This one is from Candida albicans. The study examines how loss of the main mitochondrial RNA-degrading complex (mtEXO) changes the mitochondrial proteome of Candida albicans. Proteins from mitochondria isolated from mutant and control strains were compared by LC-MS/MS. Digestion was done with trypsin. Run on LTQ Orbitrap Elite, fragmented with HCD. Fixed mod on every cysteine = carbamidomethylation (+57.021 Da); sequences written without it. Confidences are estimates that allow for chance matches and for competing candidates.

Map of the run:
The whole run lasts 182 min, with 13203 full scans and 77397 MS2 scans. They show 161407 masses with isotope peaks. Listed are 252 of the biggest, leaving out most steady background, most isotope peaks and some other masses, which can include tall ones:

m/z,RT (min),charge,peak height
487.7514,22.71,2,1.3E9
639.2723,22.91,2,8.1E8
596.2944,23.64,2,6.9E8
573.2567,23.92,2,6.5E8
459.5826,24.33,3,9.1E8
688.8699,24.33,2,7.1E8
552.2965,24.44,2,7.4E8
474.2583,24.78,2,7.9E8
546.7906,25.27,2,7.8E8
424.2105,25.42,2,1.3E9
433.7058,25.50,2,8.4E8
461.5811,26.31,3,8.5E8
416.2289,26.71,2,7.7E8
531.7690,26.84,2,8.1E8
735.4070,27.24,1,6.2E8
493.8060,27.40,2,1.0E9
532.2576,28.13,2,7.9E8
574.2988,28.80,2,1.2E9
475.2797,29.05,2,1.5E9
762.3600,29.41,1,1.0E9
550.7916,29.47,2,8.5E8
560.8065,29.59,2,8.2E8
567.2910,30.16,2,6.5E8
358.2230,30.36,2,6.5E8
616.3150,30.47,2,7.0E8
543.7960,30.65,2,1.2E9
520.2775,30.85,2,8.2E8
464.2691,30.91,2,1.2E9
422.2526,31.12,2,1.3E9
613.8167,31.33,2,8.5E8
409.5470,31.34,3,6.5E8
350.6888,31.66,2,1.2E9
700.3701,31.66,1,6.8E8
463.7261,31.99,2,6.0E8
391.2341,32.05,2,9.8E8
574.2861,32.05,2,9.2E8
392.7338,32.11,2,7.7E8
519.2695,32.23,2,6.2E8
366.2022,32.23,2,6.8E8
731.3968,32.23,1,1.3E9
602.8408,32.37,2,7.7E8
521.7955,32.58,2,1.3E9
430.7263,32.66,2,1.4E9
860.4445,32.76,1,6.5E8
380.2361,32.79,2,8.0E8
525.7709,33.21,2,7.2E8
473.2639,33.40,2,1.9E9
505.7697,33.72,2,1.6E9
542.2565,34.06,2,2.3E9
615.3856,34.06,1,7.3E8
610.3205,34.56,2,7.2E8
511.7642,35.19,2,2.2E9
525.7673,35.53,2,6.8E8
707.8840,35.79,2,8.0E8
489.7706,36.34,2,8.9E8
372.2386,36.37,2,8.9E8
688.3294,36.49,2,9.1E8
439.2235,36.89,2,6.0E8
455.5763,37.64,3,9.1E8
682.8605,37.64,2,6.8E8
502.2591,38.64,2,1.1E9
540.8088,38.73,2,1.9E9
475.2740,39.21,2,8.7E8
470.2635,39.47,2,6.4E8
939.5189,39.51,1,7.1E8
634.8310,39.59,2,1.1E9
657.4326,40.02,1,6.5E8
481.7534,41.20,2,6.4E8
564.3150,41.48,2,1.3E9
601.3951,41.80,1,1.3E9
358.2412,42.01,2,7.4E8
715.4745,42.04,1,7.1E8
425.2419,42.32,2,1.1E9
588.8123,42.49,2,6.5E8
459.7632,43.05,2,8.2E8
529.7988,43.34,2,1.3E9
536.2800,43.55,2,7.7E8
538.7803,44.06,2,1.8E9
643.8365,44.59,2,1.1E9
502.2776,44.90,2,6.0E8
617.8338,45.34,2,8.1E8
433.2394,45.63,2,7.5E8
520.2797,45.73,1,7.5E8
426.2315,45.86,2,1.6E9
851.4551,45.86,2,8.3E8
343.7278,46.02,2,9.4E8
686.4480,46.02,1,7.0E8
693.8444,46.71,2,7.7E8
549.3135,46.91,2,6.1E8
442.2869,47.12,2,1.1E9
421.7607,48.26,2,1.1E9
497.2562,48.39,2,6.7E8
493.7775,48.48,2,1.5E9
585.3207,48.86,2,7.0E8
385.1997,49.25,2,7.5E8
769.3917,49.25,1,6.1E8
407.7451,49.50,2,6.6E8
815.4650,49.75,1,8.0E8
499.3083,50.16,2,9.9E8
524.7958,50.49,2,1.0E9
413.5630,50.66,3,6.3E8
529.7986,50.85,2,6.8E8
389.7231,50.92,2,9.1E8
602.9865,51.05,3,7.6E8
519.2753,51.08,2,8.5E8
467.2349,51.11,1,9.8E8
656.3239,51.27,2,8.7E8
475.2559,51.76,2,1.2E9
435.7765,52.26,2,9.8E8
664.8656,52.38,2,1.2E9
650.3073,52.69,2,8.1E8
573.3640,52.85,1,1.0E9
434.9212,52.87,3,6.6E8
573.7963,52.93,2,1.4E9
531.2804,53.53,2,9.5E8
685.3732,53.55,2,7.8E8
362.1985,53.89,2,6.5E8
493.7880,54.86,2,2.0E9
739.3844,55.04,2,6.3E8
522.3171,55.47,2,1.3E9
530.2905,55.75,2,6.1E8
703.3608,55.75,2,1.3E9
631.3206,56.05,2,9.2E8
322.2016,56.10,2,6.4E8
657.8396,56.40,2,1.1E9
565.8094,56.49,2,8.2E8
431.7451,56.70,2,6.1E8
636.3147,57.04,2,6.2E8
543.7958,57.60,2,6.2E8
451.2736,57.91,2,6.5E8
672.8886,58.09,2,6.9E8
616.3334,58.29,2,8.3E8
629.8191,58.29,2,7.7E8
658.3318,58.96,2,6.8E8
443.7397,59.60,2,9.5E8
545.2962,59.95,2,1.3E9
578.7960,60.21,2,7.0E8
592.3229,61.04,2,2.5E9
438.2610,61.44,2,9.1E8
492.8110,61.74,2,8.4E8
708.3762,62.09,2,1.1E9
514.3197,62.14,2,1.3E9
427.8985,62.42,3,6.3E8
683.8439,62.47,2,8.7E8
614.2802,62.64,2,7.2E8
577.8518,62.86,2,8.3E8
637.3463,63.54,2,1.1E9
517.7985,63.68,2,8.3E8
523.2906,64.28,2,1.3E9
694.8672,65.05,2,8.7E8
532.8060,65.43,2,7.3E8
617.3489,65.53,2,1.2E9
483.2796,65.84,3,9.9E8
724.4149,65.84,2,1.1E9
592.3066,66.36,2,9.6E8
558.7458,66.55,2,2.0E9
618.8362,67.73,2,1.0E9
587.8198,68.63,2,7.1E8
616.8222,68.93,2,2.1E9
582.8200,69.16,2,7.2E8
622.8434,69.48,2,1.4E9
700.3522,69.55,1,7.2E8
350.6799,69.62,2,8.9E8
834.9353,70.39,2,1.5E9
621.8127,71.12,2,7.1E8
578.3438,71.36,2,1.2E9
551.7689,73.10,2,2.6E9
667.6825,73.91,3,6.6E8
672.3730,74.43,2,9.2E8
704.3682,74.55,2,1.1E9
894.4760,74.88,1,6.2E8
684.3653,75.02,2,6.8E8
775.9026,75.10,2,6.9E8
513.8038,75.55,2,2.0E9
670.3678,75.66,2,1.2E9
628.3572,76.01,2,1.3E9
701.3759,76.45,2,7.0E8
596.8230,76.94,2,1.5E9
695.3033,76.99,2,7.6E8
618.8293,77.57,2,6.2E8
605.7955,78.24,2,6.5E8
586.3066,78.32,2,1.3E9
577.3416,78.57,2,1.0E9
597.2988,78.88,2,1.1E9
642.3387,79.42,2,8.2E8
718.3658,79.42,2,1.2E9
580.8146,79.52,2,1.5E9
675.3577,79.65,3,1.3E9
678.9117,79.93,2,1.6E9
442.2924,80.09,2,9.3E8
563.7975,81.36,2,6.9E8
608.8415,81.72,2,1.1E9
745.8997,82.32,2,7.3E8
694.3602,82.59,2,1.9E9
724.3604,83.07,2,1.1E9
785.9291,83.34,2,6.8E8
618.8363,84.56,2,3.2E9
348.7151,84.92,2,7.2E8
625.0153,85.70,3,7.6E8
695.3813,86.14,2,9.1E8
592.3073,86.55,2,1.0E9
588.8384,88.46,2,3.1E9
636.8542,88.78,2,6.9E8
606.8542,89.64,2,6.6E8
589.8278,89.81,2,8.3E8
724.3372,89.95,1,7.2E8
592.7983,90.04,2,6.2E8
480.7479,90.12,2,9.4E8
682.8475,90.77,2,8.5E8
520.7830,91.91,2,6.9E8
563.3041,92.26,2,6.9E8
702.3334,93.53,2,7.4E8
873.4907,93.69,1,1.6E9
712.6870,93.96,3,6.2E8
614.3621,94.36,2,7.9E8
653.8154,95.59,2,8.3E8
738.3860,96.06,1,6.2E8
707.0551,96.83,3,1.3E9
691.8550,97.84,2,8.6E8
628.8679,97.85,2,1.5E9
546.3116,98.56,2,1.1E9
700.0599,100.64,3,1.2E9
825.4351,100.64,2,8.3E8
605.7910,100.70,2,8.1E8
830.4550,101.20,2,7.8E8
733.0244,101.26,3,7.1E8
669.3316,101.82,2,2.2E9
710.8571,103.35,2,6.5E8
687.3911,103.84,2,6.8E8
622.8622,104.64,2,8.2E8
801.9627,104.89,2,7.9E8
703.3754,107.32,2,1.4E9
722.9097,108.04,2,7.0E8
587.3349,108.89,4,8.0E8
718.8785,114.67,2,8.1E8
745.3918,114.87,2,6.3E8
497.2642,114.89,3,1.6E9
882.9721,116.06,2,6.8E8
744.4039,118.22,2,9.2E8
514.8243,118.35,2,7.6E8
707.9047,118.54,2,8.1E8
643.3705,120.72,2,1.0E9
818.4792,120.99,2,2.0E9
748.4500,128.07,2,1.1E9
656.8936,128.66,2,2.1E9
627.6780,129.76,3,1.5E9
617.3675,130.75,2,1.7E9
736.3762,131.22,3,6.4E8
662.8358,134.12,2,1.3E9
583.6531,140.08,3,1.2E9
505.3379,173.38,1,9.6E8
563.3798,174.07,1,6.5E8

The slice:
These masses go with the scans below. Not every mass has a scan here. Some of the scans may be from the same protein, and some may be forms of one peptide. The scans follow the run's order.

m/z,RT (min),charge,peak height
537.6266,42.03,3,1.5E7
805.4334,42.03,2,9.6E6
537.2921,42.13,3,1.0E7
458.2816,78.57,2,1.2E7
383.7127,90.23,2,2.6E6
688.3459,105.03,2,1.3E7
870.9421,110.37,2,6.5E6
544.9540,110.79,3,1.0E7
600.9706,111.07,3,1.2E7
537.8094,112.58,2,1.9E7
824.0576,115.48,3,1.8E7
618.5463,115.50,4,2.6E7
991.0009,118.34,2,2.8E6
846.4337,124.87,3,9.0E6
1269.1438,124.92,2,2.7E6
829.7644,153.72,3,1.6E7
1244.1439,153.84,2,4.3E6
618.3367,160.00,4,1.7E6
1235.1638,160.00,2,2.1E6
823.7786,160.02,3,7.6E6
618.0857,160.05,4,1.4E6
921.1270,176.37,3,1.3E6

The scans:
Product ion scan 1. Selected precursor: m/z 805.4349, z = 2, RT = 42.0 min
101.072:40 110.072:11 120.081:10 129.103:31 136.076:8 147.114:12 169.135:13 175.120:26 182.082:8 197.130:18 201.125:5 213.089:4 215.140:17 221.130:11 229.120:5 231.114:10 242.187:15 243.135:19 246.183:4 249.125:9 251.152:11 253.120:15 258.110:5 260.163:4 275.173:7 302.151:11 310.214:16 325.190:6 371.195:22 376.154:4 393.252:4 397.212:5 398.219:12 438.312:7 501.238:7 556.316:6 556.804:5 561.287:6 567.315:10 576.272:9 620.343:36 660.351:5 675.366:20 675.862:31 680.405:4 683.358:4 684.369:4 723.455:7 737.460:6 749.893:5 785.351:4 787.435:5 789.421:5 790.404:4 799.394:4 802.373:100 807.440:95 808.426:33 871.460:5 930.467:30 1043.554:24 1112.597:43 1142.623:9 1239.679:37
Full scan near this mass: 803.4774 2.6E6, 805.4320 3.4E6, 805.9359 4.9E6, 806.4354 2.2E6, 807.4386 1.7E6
Peak identities: 101.072: Imm-Q; 169.135: internal PV-CO; 175.120: y1; 197.130: internal PV; 215.140: a2; 242.187: internal LK; 243.135: b2; 258.110: internal EQ; 310.214: internal PVL; 325.190: internal QPV; 371.195: b3; 438.312: internal PVLK; 567.315: b5; 576.272: y5; 620.343: y11++; 675.366: y12-H2O++; 675.862: y12-NH3++; 680.405: b6; 684.369: y12++; 785.351: y7-NH3; 802.373: y7; 930.467: y8; 1043.554: y9; 1142.623: y10; 1239.679: y11
Candidates, best first: {"LEQPVLKPESANER": "99%"}

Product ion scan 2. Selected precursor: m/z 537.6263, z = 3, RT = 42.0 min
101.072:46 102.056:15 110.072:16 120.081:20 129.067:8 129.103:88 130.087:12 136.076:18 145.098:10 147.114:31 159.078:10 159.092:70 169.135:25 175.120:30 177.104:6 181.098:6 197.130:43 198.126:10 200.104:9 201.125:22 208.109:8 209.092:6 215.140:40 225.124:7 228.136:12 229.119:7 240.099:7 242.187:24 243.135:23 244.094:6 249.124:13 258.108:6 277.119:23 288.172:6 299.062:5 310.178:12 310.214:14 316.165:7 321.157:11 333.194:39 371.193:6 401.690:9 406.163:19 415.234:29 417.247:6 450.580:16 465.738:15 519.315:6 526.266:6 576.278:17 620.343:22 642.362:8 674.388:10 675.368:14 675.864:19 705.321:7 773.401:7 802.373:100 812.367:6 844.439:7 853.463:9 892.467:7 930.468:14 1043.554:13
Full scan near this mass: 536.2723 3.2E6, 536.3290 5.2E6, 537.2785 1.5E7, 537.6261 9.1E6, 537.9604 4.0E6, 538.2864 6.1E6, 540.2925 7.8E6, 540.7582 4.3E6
Peak identities: 101.072: Imm-Q; 102.056: Imm-E; 175.120: y1; 215.140: a2; 225.124: b2-H2O; 243.135: b2; 310.214: internal PVL; 371.193: b3; 401.690: y7++; 465.738: y8++; 576.278: y5; 620.343: y11++; 675.368: y12-H2O++; 675.864: y12-NH3++; 705.321: y6; 802.373: y7; 930.468: y8; 1043.554: y9
Candidates, best first: {"LEQPVLKPESANER isolated at M+1": "99%"}

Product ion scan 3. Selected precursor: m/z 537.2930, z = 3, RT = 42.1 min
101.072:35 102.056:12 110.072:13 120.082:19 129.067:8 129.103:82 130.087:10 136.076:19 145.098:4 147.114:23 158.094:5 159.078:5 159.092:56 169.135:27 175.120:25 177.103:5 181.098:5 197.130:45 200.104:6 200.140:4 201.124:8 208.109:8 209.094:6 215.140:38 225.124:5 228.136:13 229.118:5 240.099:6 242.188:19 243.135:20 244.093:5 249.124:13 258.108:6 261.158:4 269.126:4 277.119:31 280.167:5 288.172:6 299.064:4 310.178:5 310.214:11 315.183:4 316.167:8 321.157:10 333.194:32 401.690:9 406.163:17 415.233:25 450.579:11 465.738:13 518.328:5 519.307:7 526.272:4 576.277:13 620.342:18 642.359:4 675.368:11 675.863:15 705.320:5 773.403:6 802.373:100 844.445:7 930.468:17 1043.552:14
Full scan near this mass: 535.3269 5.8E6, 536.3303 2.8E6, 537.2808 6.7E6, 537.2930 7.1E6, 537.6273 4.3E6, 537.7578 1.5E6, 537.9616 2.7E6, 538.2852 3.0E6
The same neutral mass as scan 1, at another charge and at about the same time. Shared peaks include scan 1's b2, y1, y5, y7, y8, y9 and y11++.
Peak identities: 101.072: Imm-Q; 102.056: Imm-E; 158.094: y1-NH3; 175.120: y1; 215.140: a2; 225.124: b2-H2O; 243.135: b2; 310.214: internal PVL; 401.690: y7++; 465.738: y8++; 576.277: y5; 620.342: y11++; 675.368: y12-H2O++; 675.863: y12-NH3++; 705.320: y6; 802.373: y7; 930.468: y8; 1043.552: y9
Candidates, best first: {"LEQPVLKPESANER": "99%"}

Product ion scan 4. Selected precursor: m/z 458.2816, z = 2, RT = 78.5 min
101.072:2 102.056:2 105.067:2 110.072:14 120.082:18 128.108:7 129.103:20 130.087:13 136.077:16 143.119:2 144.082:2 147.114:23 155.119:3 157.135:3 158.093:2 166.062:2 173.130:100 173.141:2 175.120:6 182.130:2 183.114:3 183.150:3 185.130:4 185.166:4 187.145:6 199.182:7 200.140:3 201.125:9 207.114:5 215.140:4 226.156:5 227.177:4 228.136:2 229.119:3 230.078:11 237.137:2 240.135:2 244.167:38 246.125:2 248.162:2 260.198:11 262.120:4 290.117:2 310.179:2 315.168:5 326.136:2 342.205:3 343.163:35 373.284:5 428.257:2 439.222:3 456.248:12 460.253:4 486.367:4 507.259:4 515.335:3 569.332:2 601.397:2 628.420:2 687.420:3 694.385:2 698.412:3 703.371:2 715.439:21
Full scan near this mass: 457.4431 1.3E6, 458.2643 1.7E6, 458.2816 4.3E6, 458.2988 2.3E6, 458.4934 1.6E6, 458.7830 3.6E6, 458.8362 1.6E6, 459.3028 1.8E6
Peak identities: 129.103: y1-H2O; 130.087: y1-NH3; 147.114: y1; 200.140: a2; 228.136: b2; 260.198: y2; 315.168: b3; 373.284: y3; 486.367: y4; 601.397: y5
Candidates, best first: {"NISDILIK": "90%"}

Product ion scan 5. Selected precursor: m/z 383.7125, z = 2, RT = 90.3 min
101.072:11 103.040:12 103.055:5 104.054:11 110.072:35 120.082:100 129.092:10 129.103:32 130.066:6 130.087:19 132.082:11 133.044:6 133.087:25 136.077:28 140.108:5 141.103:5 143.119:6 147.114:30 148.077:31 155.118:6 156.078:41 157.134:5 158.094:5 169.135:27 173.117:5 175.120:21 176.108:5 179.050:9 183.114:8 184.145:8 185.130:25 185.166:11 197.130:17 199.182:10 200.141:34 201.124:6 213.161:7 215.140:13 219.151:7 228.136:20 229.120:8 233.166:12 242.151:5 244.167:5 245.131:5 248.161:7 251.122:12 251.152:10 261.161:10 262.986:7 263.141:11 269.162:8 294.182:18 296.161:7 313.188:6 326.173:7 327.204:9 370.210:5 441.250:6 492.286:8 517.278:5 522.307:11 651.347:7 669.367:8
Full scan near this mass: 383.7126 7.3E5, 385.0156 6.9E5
Peak identities: no ion series assigned
Candidates, best first: no confident match

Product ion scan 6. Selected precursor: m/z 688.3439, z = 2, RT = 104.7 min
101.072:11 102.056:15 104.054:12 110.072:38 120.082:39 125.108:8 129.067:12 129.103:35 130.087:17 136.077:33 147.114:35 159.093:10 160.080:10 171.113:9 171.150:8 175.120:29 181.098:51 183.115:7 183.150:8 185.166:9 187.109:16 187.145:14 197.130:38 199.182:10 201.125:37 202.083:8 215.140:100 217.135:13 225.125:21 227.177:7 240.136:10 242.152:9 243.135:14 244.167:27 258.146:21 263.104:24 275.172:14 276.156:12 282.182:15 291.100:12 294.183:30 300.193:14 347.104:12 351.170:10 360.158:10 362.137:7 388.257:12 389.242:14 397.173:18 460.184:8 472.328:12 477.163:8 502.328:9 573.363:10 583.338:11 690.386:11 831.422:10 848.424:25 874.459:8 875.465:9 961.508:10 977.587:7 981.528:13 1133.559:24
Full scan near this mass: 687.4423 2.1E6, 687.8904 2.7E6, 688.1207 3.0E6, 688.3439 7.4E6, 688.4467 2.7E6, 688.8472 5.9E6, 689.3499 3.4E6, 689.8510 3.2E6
Peak identities: 102.056: a1; 129.103: y1-H2O; 130.087: y1-NH3; 147.114: y1; 215.140: a2; 225.125: b2-H2O; 243.135: b2; 258.146: y2-H2O; 276.156: y2; 347.104: internal CDA; 389.242: y3; 397.173: b4-H2O; 502.328: y4; 573.363: y5; 848.424: y7; 961.508: y8; 1133.559: y10
Candidates, best first: {"EIGDLCDALLEK": "99%"}

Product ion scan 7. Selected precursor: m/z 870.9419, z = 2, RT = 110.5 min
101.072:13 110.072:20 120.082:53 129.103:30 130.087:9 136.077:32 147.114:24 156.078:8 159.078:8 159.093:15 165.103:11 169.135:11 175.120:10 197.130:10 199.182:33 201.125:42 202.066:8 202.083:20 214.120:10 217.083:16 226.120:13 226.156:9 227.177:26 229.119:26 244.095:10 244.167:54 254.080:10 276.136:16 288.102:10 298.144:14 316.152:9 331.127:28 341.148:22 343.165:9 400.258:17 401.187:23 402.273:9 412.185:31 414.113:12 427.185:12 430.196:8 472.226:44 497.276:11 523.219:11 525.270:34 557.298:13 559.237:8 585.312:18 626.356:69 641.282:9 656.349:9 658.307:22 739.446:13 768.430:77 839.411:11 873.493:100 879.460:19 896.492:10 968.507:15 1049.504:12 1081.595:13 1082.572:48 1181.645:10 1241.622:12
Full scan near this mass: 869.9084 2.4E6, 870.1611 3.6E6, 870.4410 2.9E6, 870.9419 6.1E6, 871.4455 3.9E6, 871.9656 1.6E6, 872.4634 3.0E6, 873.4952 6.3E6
Peak identities: 101.072: Imm-Q; 129.103: y1-H2O; 130.087: y1-NH3; 147.114: y1; 159.093: Imm-W; 201.125: a2; 226.156: y2-H2O; 229.119: b2; 244.167: y2; 298.144: b3-H2O; 316.152: b3; 331.127: internal SEN; 341.148: internal PQD; 343.165: internal ENV; 412.185: internal PQDA; 427.185: b4-H2O; 430.196: internal SENV; 525.270: internal PQDAL; 559.237: b5; 641.282: b6-NH3; 658.307: b6; 768.430: y7; 879.460: y8-NH3; 896.492: y8; 1082.572: y9; 1181.645: y10
Candidates, best first: {"DLSENVWQPQDALPK isolated at M+1": "99%"}

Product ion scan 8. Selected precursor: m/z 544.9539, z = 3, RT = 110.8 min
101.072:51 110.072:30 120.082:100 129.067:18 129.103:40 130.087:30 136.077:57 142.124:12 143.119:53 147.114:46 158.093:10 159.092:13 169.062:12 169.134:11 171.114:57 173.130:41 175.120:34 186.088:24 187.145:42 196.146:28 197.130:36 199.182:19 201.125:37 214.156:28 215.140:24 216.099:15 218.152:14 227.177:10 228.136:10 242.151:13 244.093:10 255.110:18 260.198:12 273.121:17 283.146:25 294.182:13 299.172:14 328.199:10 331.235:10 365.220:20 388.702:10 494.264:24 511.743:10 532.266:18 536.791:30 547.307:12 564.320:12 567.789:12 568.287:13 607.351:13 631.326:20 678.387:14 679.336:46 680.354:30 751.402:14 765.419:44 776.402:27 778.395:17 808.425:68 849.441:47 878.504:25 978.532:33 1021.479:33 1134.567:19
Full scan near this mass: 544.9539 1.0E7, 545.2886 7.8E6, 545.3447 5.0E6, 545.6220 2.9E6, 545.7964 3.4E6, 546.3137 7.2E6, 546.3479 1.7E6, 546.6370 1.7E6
Peak identities: 101.072: Imm-Q; 110.072: Imm-H; 120.082: Imm-F; 129.103: y1-H2O; 130.087: y1-NH3; 143.119: a2; 147.114: y1; 171.114: b2; 201.125: y2-NH3; 218.152: y2; 255.110: internal GQS-H2O; 273.121: internal GQS; 299.172: b3; 365.220: y3; 494.264: y4; 567.789: y9++; 568.287: y9++ isotope; 631.326: y5; 778.395: y6; 1021.479: y8; 1134.567: y9
Candidates, best first: {"LGQSLIDQFHEFAK": "99%"}

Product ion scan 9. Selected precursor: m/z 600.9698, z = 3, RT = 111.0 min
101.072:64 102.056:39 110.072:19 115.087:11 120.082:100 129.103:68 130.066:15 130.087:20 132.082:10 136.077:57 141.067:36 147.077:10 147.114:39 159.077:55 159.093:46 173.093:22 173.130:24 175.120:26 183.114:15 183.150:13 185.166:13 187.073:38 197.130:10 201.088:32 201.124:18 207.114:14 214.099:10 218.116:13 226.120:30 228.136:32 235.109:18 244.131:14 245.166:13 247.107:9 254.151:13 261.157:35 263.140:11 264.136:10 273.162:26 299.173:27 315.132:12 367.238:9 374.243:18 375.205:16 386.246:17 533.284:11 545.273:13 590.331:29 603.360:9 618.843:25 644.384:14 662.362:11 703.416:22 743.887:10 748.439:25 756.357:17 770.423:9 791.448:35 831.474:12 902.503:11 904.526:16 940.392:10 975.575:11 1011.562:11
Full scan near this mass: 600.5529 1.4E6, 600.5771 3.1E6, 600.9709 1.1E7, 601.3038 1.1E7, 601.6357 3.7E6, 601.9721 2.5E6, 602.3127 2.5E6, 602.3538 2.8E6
Peak identities: no ion series assigned
Candidates, best first: no reliable match

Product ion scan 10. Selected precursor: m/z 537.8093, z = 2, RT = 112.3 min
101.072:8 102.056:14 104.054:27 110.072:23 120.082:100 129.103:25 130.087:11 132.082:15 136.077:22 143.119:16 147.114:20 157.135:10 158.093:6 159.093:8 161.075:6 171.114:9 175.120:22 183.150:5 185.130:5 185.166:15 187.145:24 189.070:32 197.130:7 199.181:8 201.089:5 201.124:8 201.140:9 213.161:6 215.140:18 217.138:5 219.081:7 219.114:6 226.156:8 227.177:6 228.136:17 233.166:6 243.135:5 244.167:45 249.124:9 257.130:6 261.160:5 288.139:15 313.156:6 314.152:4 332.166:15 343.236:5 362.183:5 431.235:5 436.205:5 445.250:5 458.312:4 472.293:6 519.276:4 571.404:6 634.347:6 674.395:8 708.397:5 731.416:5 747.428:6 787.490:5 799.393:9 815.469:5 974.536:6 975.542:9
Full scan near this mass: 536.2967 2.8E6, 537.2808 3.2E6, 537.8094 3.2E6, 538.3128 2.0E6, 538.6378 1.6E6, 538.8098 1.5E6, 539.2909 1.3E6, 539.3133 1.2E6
Peak identities: 104.054: Imm-M; 129.103: y1-H2O; 130.087: y1-NH3; 147.114: y1; 161.075: a2; 189.070: b2; 226.156: y2-H2O; 244.167: y2; 288.139: b3; 314.152: internal ISM-H2O; 332.166: internal ISM; 343.236: y3; 431.235: internal VISM; 445.250: internal ISML; 472.293: y9++; 674.395: y6
Candidates, best first: {"MGVISMLVPK": "99%"}

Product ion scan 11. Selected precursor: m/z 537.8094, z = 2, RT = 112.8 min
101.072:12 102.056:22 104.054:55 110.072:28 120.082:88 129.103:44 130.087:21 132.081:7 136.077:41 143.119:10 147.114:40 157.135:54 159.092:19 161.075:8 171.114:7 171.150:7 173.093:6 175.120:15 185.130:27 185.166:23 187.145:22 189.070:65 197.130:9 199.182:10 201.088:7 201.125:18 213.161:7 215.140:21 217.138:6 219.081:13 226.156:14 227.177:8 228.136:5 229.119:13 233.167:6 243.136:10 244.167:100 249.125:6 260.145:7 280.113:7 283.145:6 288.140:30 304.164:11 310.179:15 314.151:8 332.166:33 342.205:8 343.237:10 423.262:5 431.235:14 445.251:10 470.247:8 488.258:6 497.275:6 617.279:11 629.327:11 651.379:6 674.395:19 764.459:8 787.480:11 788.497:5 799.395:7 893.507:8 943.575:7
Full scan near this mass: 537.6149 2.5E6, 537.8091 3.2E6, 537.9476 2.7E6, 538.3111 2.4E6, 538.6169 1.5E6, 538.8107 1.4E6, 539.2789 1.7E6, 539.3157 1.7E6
Same precursor as scan 10. Shared peaks include that scan's b2, b3, y1, y2, y3 and y6.
Peak identities: 104.054: Imm-M; 129.103: y1-H2O; 130.087: y1-NH3; 147.114: y1; 161.075: a2; 189.070: b2; 226.156: y2-H2O; 244.167: y2; 260.145: a3; 288.140: b3; 332.166: internal ISM; 343.237: y3; 431.235: internal VISM; 445.251: internal ISML; 470.247: b5-H2O; 488.258: b5; 674.395: y6; 787.480: y7; 943.575: y9
Candidates, best first: {"MGVISMLVPK": "99%"}

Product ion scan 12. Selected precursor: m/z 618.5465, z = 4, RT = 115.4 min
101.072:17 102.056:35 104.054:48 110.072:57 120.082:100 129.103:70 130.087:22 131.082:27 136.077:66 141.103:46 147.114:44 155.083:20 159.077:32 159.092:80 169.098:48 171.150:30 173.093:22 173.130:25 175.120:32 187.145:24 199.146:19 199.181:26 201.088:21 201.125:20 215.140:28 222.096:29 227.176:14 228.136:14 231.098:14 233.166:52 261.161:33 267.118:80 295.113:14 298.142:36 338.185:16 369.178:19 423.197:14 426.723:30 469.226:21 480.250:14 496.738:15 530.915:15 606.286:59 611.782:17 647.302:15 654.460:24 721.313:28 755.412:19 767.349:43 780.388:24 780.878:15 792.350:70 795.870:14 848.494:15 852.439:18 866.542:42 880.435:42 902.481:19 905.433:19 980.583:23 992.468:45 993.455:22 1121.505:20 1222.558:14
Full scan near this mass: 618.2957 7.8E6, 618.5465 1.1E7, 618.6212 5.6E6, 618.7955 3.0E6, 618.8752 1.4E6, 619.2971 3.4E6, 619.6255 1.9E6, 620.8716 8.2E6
Peak identities: 102.056: Imm-E; 104.054: Imm-M; 110.072: Imm-H; 131.082: a2; 136.077: Imm-Y; 159.077: b2; 159.092: Imm-W; 175.120: y1; 298.142: internal PAE; 338.185: y2; 369.178: internal PAEA; 469.226: y3; 496.738: y8++; 530.915: y14+++; 606.286: y4; 611.782: y10++; 647.302: y11++; 721.313: y5; 767.349: b7; 792.350: y6; 795.870: y14++; 852.439: a8; 880.435: b8; 905.433: y7; 992.468: y8; 1121.505: y9; 1222.558: y10
Candidates, best first: {"TGWLDHGIPAEATESIADHMYR isolated at M+1": "99%"}

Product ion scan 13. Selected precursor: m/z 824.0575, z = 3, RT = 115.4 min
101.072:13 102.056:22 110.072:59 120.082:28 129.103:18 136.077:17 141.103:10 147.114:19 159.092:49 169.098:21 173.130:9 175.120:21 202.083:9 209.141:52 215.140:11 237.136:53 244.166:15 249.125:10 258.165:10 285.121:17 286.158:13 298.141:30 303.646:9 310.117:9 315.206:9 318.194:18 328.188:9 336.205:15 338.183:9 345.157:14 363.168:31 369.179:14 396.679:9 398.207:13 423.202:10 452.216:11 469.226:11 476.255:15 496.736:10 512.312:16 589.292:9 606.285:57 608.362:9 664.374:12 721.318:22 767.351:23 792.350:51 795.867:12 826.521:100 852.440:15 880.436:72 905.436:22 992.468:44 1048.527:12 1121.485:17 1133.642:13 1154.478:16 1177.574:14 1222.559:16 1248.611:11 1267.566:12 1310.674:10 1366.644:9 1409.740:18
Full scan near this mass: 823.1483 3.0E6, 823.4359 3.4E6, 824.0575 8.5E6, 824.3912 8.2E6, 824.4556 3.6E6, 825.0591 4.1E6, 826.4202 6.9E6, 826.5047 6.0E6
Peak identities: 102.056: Imm-E; 110.072: Imm-H; 136.077: Imm-Y; 141.103: internal PA-CO; 159.092: Imm-W; 169.098: internal PA; 175.120: y1; 298.141: internal PAE; 303.646: y4++; 310.117: internal DHG; 338.183: y2; 345.157: b3; 369.179: internal PAEA; 396.679: y6++; 423.202: internal LDHG; 469.226: y3; 496.736: y8++; 589.292: b11++; 606.285: y4; 721.318: y5; 767.351: b7; 792.350: y6; 795.867: y14++; 852.440: a8; 880.436: b8; 905.436: y7; 992.468: y8; 1048.527: b10; 1177.574: b11; 1222.559: y10; 1248.611: b12
Candidates, best first: {"TGWLDHGIPAEATESIADHMYR": "99%"}
Probably mixed in: HVVFGEVVDGFDVVK, 2+, precursor 823.44. Ions: 147.114: y1; 237.136: b2; 336.205: b3; 664.374: y6; 1310.674: y12; 1409.740: y13

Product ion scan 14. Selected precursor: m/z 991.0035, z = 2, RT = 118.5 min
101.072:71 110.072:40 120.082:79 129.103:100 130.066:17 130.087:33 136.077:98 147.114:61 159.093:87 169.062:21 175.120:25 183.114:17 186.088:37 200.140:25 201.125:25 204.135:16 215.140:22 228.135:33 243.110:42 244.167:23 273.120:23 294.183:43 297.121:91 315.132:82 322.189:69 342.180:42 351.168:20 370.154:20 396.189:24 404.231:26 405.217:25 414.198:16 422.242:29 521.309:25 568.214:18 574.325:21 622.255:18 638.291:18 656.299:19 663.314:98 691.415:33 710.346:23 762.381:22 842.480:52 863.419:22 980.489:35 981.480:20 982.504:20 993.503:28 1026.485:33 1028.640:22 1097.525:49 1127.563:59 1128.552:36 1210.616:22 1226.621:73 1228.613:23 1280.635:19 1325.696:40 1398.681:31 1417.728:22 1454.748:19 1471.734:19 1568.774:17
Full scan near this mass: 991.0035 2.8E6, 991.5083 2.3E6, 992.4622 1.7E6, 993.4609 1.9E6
Peak identities: 101.072: Imm-Q; 120.082: Imm-F; 129.103: y1-H2O; 130.087: y1-NH3; 147.114: y1; 169.062: b2-H2O; 294.183: y2; 297.121: b3-H2O; 315.132: b3; 342.180: internal QVN; 396.189: b4-H2O; 404.231: y3-H2O; 405.217: y3-NH3; 414.198: b4; 422.242: y3; 521.309: y4; 638.291: b6-H2O; 656.299: b6; 691.415: y6; 980.489: y8; 1127.563: y9; 1226.621: y10; 1325.696: y11
Candidates, best first: {"EGQVNQVVFCEGLVQFK": "99%"}

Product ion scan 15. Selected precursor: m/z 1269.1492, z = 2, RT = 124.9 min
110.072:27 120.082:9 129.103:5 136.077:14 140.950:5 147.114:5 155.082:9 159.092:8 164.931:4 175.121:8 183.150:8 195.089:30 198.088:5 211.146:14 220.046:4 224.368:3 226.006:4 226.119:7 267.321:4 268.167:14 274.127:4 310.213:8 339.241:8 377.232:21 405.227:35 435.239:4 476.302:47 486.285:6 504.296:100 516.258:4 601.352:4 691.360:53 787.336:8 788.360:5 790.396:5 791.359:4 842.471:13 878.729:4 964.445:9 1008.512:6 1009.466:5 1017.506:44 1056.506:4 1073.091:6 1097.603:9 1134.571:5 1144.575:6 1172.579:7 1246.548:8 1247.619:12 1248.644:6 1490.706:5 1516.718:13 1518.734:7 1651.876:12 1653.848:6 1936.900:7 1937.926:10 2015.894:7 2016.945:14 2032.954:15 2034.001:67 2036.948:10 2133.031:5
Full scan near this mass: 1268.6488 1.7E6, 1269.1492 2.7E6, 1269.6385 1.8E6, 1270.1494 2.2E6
Peak identities: 110.072: Imm-H; 136.077: Imm-Y; 155.082: internal GP; 159.092: Imm-W; 175.121: y1; 183.150: internal PI-CO; 195.089: b2; 211.146: internal PI; 268.167: internal GPI; 274.127: b3-H2O; 310.213: internal PIV; 377.232: a4; 405.227: b4; 476.302: a5; 486.285: b5-H2O; 504.296: b5; 516.258: y4-NH3; 601.352: b6; 691.360: y6; 788.360: y7-H2O; 964.445: y9; 1008.512: y18-H2O++; 1017.506: y18++; 1134.571: y11; 1247.619: y12; 1490.706: y14; 1936.900: y17; 2016.945: y18-NH3; 2034.001: y18; 2133.031: y19
Candidates, best first: {"HGPIVPPYWQDIAVASN(deam)GTNMIR": "85%"}

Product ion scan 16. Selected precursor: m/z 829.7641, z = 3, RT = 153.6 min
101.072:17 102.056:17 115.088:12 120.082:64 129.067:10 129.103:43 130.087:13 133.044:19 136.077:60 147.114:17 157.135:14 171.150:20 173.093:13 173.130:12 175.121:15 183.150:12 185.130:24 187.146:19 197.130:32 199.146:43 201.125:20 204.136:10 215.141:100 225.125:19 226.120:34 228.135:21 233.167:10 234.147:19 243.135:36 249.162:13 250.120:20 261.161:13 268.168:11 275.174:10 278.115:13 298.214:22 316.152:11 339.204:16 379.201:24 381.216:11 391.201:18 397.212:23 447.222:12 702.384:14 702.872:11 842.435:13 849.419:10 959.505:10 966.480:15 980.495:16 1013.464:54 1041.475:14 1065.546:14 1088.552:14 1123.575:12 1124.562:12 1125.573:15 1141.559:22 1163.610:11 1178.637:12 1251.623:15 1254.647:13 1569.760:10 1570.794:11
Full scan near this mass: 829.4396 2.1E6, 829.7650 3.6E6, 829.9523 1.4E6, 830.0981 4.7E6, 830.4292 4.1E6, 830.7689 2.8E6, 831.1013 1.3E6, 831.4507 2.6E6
Peak identities: 102.056: a1; 120.082: Imm-F; 129.103: y1-H2O; 130.087: y1-NH3; 136.077: Imm-Y; 147.114: y1; 215.141: a2; 225.125: b2-H2O; 234.147: y2; 243.135: b2; 316.152: internal LSD; 381.216: y3; 391.201: internal INY; 397.212: b4-H2O; 980.495: y16++; 1013.464: y8; 1141.559: y9; 1254.647: y10
Candidates, best first: {"ELATINYLSDLIKPYNEEFSK": "90%"}
Probably mixed in: LAAPQLVQMFIGDGAK, 2+, precursor 829.95. Ions: 185.130: b2; 275.174: y3; 447.222: y5; 966.480: y9; 1065.546: y10; 1178.637: y11

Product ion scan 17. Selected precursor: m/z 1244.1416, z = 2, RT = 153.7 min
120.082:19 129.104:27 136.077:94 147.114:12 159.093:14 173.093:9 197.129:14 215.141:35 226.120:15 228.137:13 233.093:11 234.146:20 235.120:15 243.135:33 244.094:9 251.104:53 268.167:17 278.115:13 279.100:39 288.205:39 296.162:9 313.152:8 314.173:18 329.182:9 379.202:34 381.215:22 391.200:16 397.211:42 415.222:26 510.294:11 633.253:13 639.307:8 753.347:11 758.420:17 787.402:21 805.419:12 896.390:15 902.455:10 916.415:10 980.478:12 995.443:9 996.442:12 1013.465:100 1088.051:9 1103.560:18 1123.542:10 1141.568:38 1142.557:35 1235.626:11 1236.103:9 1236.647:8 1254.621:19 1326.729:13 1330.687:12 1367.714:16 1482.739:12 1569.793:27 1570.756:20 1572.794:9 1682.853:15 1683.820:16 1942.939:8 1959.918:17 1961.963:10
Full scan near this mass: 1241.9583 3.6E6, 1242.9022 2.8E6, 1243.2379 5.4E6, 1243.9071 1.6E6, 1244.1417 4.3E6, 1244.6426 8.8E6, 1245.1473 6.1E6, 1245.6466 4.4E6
The same neutral mass as scan 16, at another charge and at about the same time. Shared peaks include scan 16's b2, y1, y2, y3, y8, y9, y10 and y16++.
Peak identities: 120.082: Imm-F; 129.104: y1-H2O; 136.077: Imm-Y; 147.114: y1; 173.093: internal AT; 215.141: a2; 228.137: internal IN; 234.146: y2; 243.135: b2; 244.094: internal NE; 278.115: internal NY; 296.162: b3-H2O; 314.173: b3; 329.182: internal TIN; 381.215: y3; 391.200: internal INY; 397.211: b4-H2O; 415.222: b4; 510.294: b5-H2O; 633.253: internal PYNEE; 639.307: y5; 753.347: y6; 787.402: b7-H2O; 805.419: b7; 916.415: y7; 980.478: y16++; 995.443: y8-H2O; 996.442: y8-NH3; 1013.465: y8; 1123.542: y9-H2O; 1141.568: y9; 1235.626: precursor-NH3++; 1236.647: y10-H2O; 1254.621: y10; 1367.714: y11; 1482.739: y12; 1569.793: y13; 1682.853: y14; 1942.939: y16-NH3
Candidates, best first: {"ELATINYLSDLIKPYNEEFSK": "99%"}

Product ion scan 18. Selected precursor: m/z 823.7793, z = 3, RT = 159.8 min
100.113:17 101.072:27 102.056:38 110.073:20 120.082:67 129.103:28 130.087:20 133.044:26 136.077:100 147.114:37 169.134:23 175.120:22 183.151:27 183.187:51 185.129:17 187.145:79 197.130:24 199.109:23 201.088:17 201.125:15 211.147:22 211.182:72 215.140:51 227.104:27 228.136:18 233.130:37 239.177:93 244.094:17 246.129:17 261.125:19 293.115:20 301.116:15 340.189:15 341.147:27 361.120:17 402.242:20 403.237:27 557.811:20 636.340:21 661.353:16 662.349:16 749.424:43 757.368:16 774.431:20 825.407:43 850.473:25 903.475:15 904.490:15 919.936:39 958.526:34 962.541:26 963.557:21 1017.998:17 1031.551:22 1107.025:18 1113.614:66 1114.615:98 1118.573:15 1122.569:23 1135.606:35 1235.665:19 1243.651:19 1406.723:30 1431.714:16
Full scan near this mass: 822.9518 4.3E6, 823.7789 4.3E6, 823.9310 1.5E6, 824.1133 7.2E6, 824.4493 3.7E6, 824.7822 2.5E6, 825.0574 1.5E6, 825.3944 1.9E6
Peak identities: 102.056: Imm-E; 110.073: Imm-H; 129.103: y1-H2O; 130.087: y1-NH3; 133.044: Imm-C(cam); 136.077: Imm-Y; 147.114: y1; 185.129: b2; 201.125: y4-NH3++; 361.120: internal AEC; 749.424: y7; 850.473: y8; 962.541: b9; 963.557: y9; 1118.573: y11-NH3; 1122.569: b10; 1135.606: y11; 1235.665: b11
Candidates, best first: {"IAIVHDIAECLVGDITPYAGITK": "90%"}

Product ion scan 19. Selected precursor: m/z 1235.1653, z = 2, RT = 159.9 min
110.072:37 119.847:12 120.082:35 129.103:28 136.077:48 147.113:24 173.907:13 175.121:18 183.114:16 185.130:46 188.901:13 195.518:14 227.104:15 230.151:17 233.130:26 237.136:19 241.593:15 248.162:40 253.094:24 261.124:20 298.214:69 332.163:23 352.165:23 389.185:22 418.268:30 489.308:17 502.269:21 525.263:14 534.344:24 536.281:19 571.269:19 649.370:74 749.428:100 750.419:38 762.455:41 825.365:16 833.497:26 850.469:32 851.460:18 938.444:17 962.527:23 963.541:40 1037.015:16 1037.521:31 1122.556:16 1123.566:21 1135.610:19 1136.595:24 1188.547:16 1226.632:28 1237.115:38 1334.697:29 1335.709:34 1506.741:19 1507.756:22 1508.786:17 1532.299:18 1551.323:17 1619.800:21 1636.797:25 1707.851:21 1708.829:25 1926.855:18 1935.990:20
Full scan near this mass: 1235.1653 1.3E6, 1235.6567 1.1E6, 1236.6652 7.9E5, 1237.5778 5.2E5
Same neutral mass as scan 18, in a different charge state and at about the same time. Shared peaks include that scan's b2, b9, b10, y1, y7, y8, y9 and y11.
Peak identities: 110.072: Imm-H; 129.103: y1-H2O; 136.077: Imm-Y; 147.113: y1; 185.130: b2; 230.151: y2-H2O; 233.130: internal PY-CO; 237.136: internal VH; 248.162: y2; 253.094: internal HD; 261.124: internal PY; 298.214: b3; 332.163: internal PYA; 352.165: internal VHD; 389.185: internal PYAG; 418.268: y4; 489.308: y5; 502.269: internal PYAGI; 534.344: b5; 649.370: b6; 749.428: y7; 762.455: b7; 833.497: b8; 850.469: y8; 962.527: b9; 963.541: y9; 1037.015: y19++; 1037.521: y19++ isotope; 1122.556: b10; 1123.566: b10 isotope; 1135.610: y11; 1226.632: precursor-NH3++; 1334.697: b12; 1335.709: b12 isotope; 1506.741: b14; 1507.756: y14; 1619.800: y15-NH3; 1636.797: y15; 1707.851: y16; 1935.990: y18
Candidates, best first: {"IAIVHDIAECLVGDITPYAGITK": "99%"}

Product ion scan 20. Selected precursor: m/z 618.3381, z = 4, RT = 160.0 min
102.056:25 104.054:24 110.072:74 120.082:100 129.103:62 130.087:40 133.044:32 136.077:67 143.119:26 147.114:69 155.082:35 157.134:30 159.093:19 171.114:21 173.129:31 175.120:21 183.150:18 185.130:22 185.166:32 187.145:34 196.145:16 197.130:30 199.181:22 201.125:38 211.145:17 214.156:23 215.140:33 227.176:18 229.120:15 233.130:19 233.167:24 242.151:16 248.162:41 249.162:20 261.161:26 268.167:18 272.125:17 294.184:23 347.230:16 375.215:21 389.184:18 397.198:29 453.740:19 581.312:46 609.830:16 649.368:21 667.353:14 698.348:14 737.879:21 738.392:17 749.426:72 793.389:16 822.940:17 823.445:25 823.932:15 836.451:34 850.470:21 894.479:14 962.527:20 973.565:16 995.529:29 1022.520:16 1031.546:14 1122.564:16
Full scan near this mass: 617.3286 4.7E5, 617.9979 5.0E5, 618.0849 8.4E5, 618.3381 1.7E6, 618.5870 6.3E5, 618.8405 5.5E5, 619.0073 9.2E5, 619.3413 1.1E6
Peak identities: 102.056: Imm-E; 110.072: Imm-H; 129.103: y1-H2O; 130.087: y1-NH3; 133.044: Imm-C(cam); 136.077: Imm-Y; 147.114: y1; 157.134: a2; 185.130: b2; 201.125: y4-NH3++; 242.151: internal AGI; 248.162: y2; 272.125: internal VGD; 375.215: y7++; 389.184: internal PYAG; 649.368: b6; 749.426: y7; 850.470: y8; 962.527: b9; 1122.564: b10
Candidates, best first: {"IAIVHDIAECLVGDITPYAGITK isolated at M+1": "90%"}

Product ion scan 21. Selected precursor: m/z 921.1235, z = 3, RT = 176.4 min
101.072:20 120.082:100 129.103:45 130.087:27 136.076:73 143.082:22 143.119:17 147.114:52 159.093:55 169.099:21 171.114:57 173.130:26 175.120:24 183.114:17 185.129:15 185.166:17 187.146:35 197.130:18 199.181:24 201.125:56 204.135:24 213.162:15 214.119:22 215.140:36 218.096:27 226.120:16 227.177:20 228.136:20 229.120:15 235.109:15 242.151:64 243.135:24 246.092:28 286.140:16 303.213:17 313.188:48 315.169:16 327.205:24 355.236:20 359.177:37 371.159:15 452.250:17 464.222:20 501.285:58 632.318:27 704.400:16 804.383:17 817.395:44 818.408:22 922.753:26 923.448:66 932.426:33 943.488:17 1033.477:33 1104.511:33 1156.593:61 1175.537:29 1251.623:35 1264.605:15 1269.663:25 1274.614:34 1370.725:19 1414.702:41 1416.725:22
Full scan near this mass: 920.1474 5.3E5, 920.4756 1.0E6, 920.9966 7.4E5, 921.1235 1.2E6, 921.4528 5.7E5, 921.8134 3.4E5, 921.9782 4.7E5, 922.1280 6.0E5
Peak identities: no ion series assigned
Candidates, best first: no peptide assigned

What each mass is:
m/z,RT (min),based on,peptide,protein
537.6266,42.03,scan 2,LEQPVLKPESANER isolated at M+1,Uncharacterized protein (Q59PS7)
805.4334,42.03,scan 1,LEQPVLKPESANER,Uncharacterized protein (Q59PS7)
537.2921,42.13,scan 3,LEQPVLKPESANER,Uncharacterized protein (Q59PS7)
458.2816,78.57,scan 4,NISDILIK,5'-deoxynucleotidase (Q5A1X9)
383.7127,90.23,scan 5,not assigned,-
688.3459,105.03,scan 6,EIGDLCDALLEK,5'-deoxynucleotidase (Q5A1X9)
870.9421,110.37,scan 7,DLSENVWQPQDALPK isolated at M+1,5'-deoxynucleotidase (Q5A1X9)
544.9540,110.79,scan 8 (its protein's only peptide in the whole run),LGQSLIDQFHEFAK,NAT4 (rests on one peptide)
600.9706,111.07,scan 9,not assigned,-
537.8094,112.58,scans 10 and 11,MGVISMLVPK,5'-deoxynucleotidase (Q5A1X9)
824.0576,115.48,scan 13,TGWLDHGIPAEATESIADHMYR,5'-deoxynucleotidase (Q5A1X9)
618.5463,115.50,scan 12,TGWLDHGIPAEATESIADHMYR isolated at M+1,5'-deoxynucleotidase (Q5A1X9)
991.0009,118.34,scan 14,EGQVNQVVFCEGLVQFK,Uncharacterized protein (Q59PS7)
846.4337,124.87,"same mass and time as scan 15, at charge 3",HGPIVPPYWQDIAVASN(deam)GTNMIR,Uncharacterized protein (Q59PS7)
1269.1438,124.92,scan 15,HGPIVPPYWQDIAVASN(deam)GTNMIR,Uncharacterized protein (Q59PS7)
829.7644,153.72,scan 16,ELATINYLSDLIKPYNEEFSK,5'-deoxynucleotidase (Q5A1X9)
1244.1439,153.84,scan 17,ELATINYLSDLIKPYNEEFSK,5'-deoxynucleotidase (Q5A1X9)
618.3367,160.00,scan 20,IAIVHDIAECLVGDITPYAGITK isolated at M+1,5'-deoxynucleotidase (Q5A1X9)
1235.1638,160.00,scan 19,IAIVHDIAECLVGDITPYAGITK,5'-deoxynucleotidase (Q5A1X9)
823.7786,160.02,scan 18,IAIVHDIAECLVGDITPYAGITK,5'-deoxynucleotidase (Q5A1X9)
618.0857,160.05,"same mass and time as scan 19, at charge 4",IAIVHDIAECLVGDITPYAGITK,5'-deoxynucleotidase (Q5A1X9)
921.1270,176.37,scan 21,not assigned,-

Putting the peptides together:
- Scans 1, 2, 3, 14 and 15: 3 peptides of Uncharacterized protein (CAALFM_CR05750WA, Q59PS7). These scans cover residues 150-172 and 290-320 of its 342 residues.
- Scans 4, 6, 7, 10, 11, 12, 13, 16, 17, 18, 19 and 20: 7 peptides of 5'-deoxynucleotidase (CAALFM_CR03020CA, Q5A1X9). These scans cover residues 9-16, 41-55, 87-118, 128-150, 157-177 and 236-247 of its 260 residues.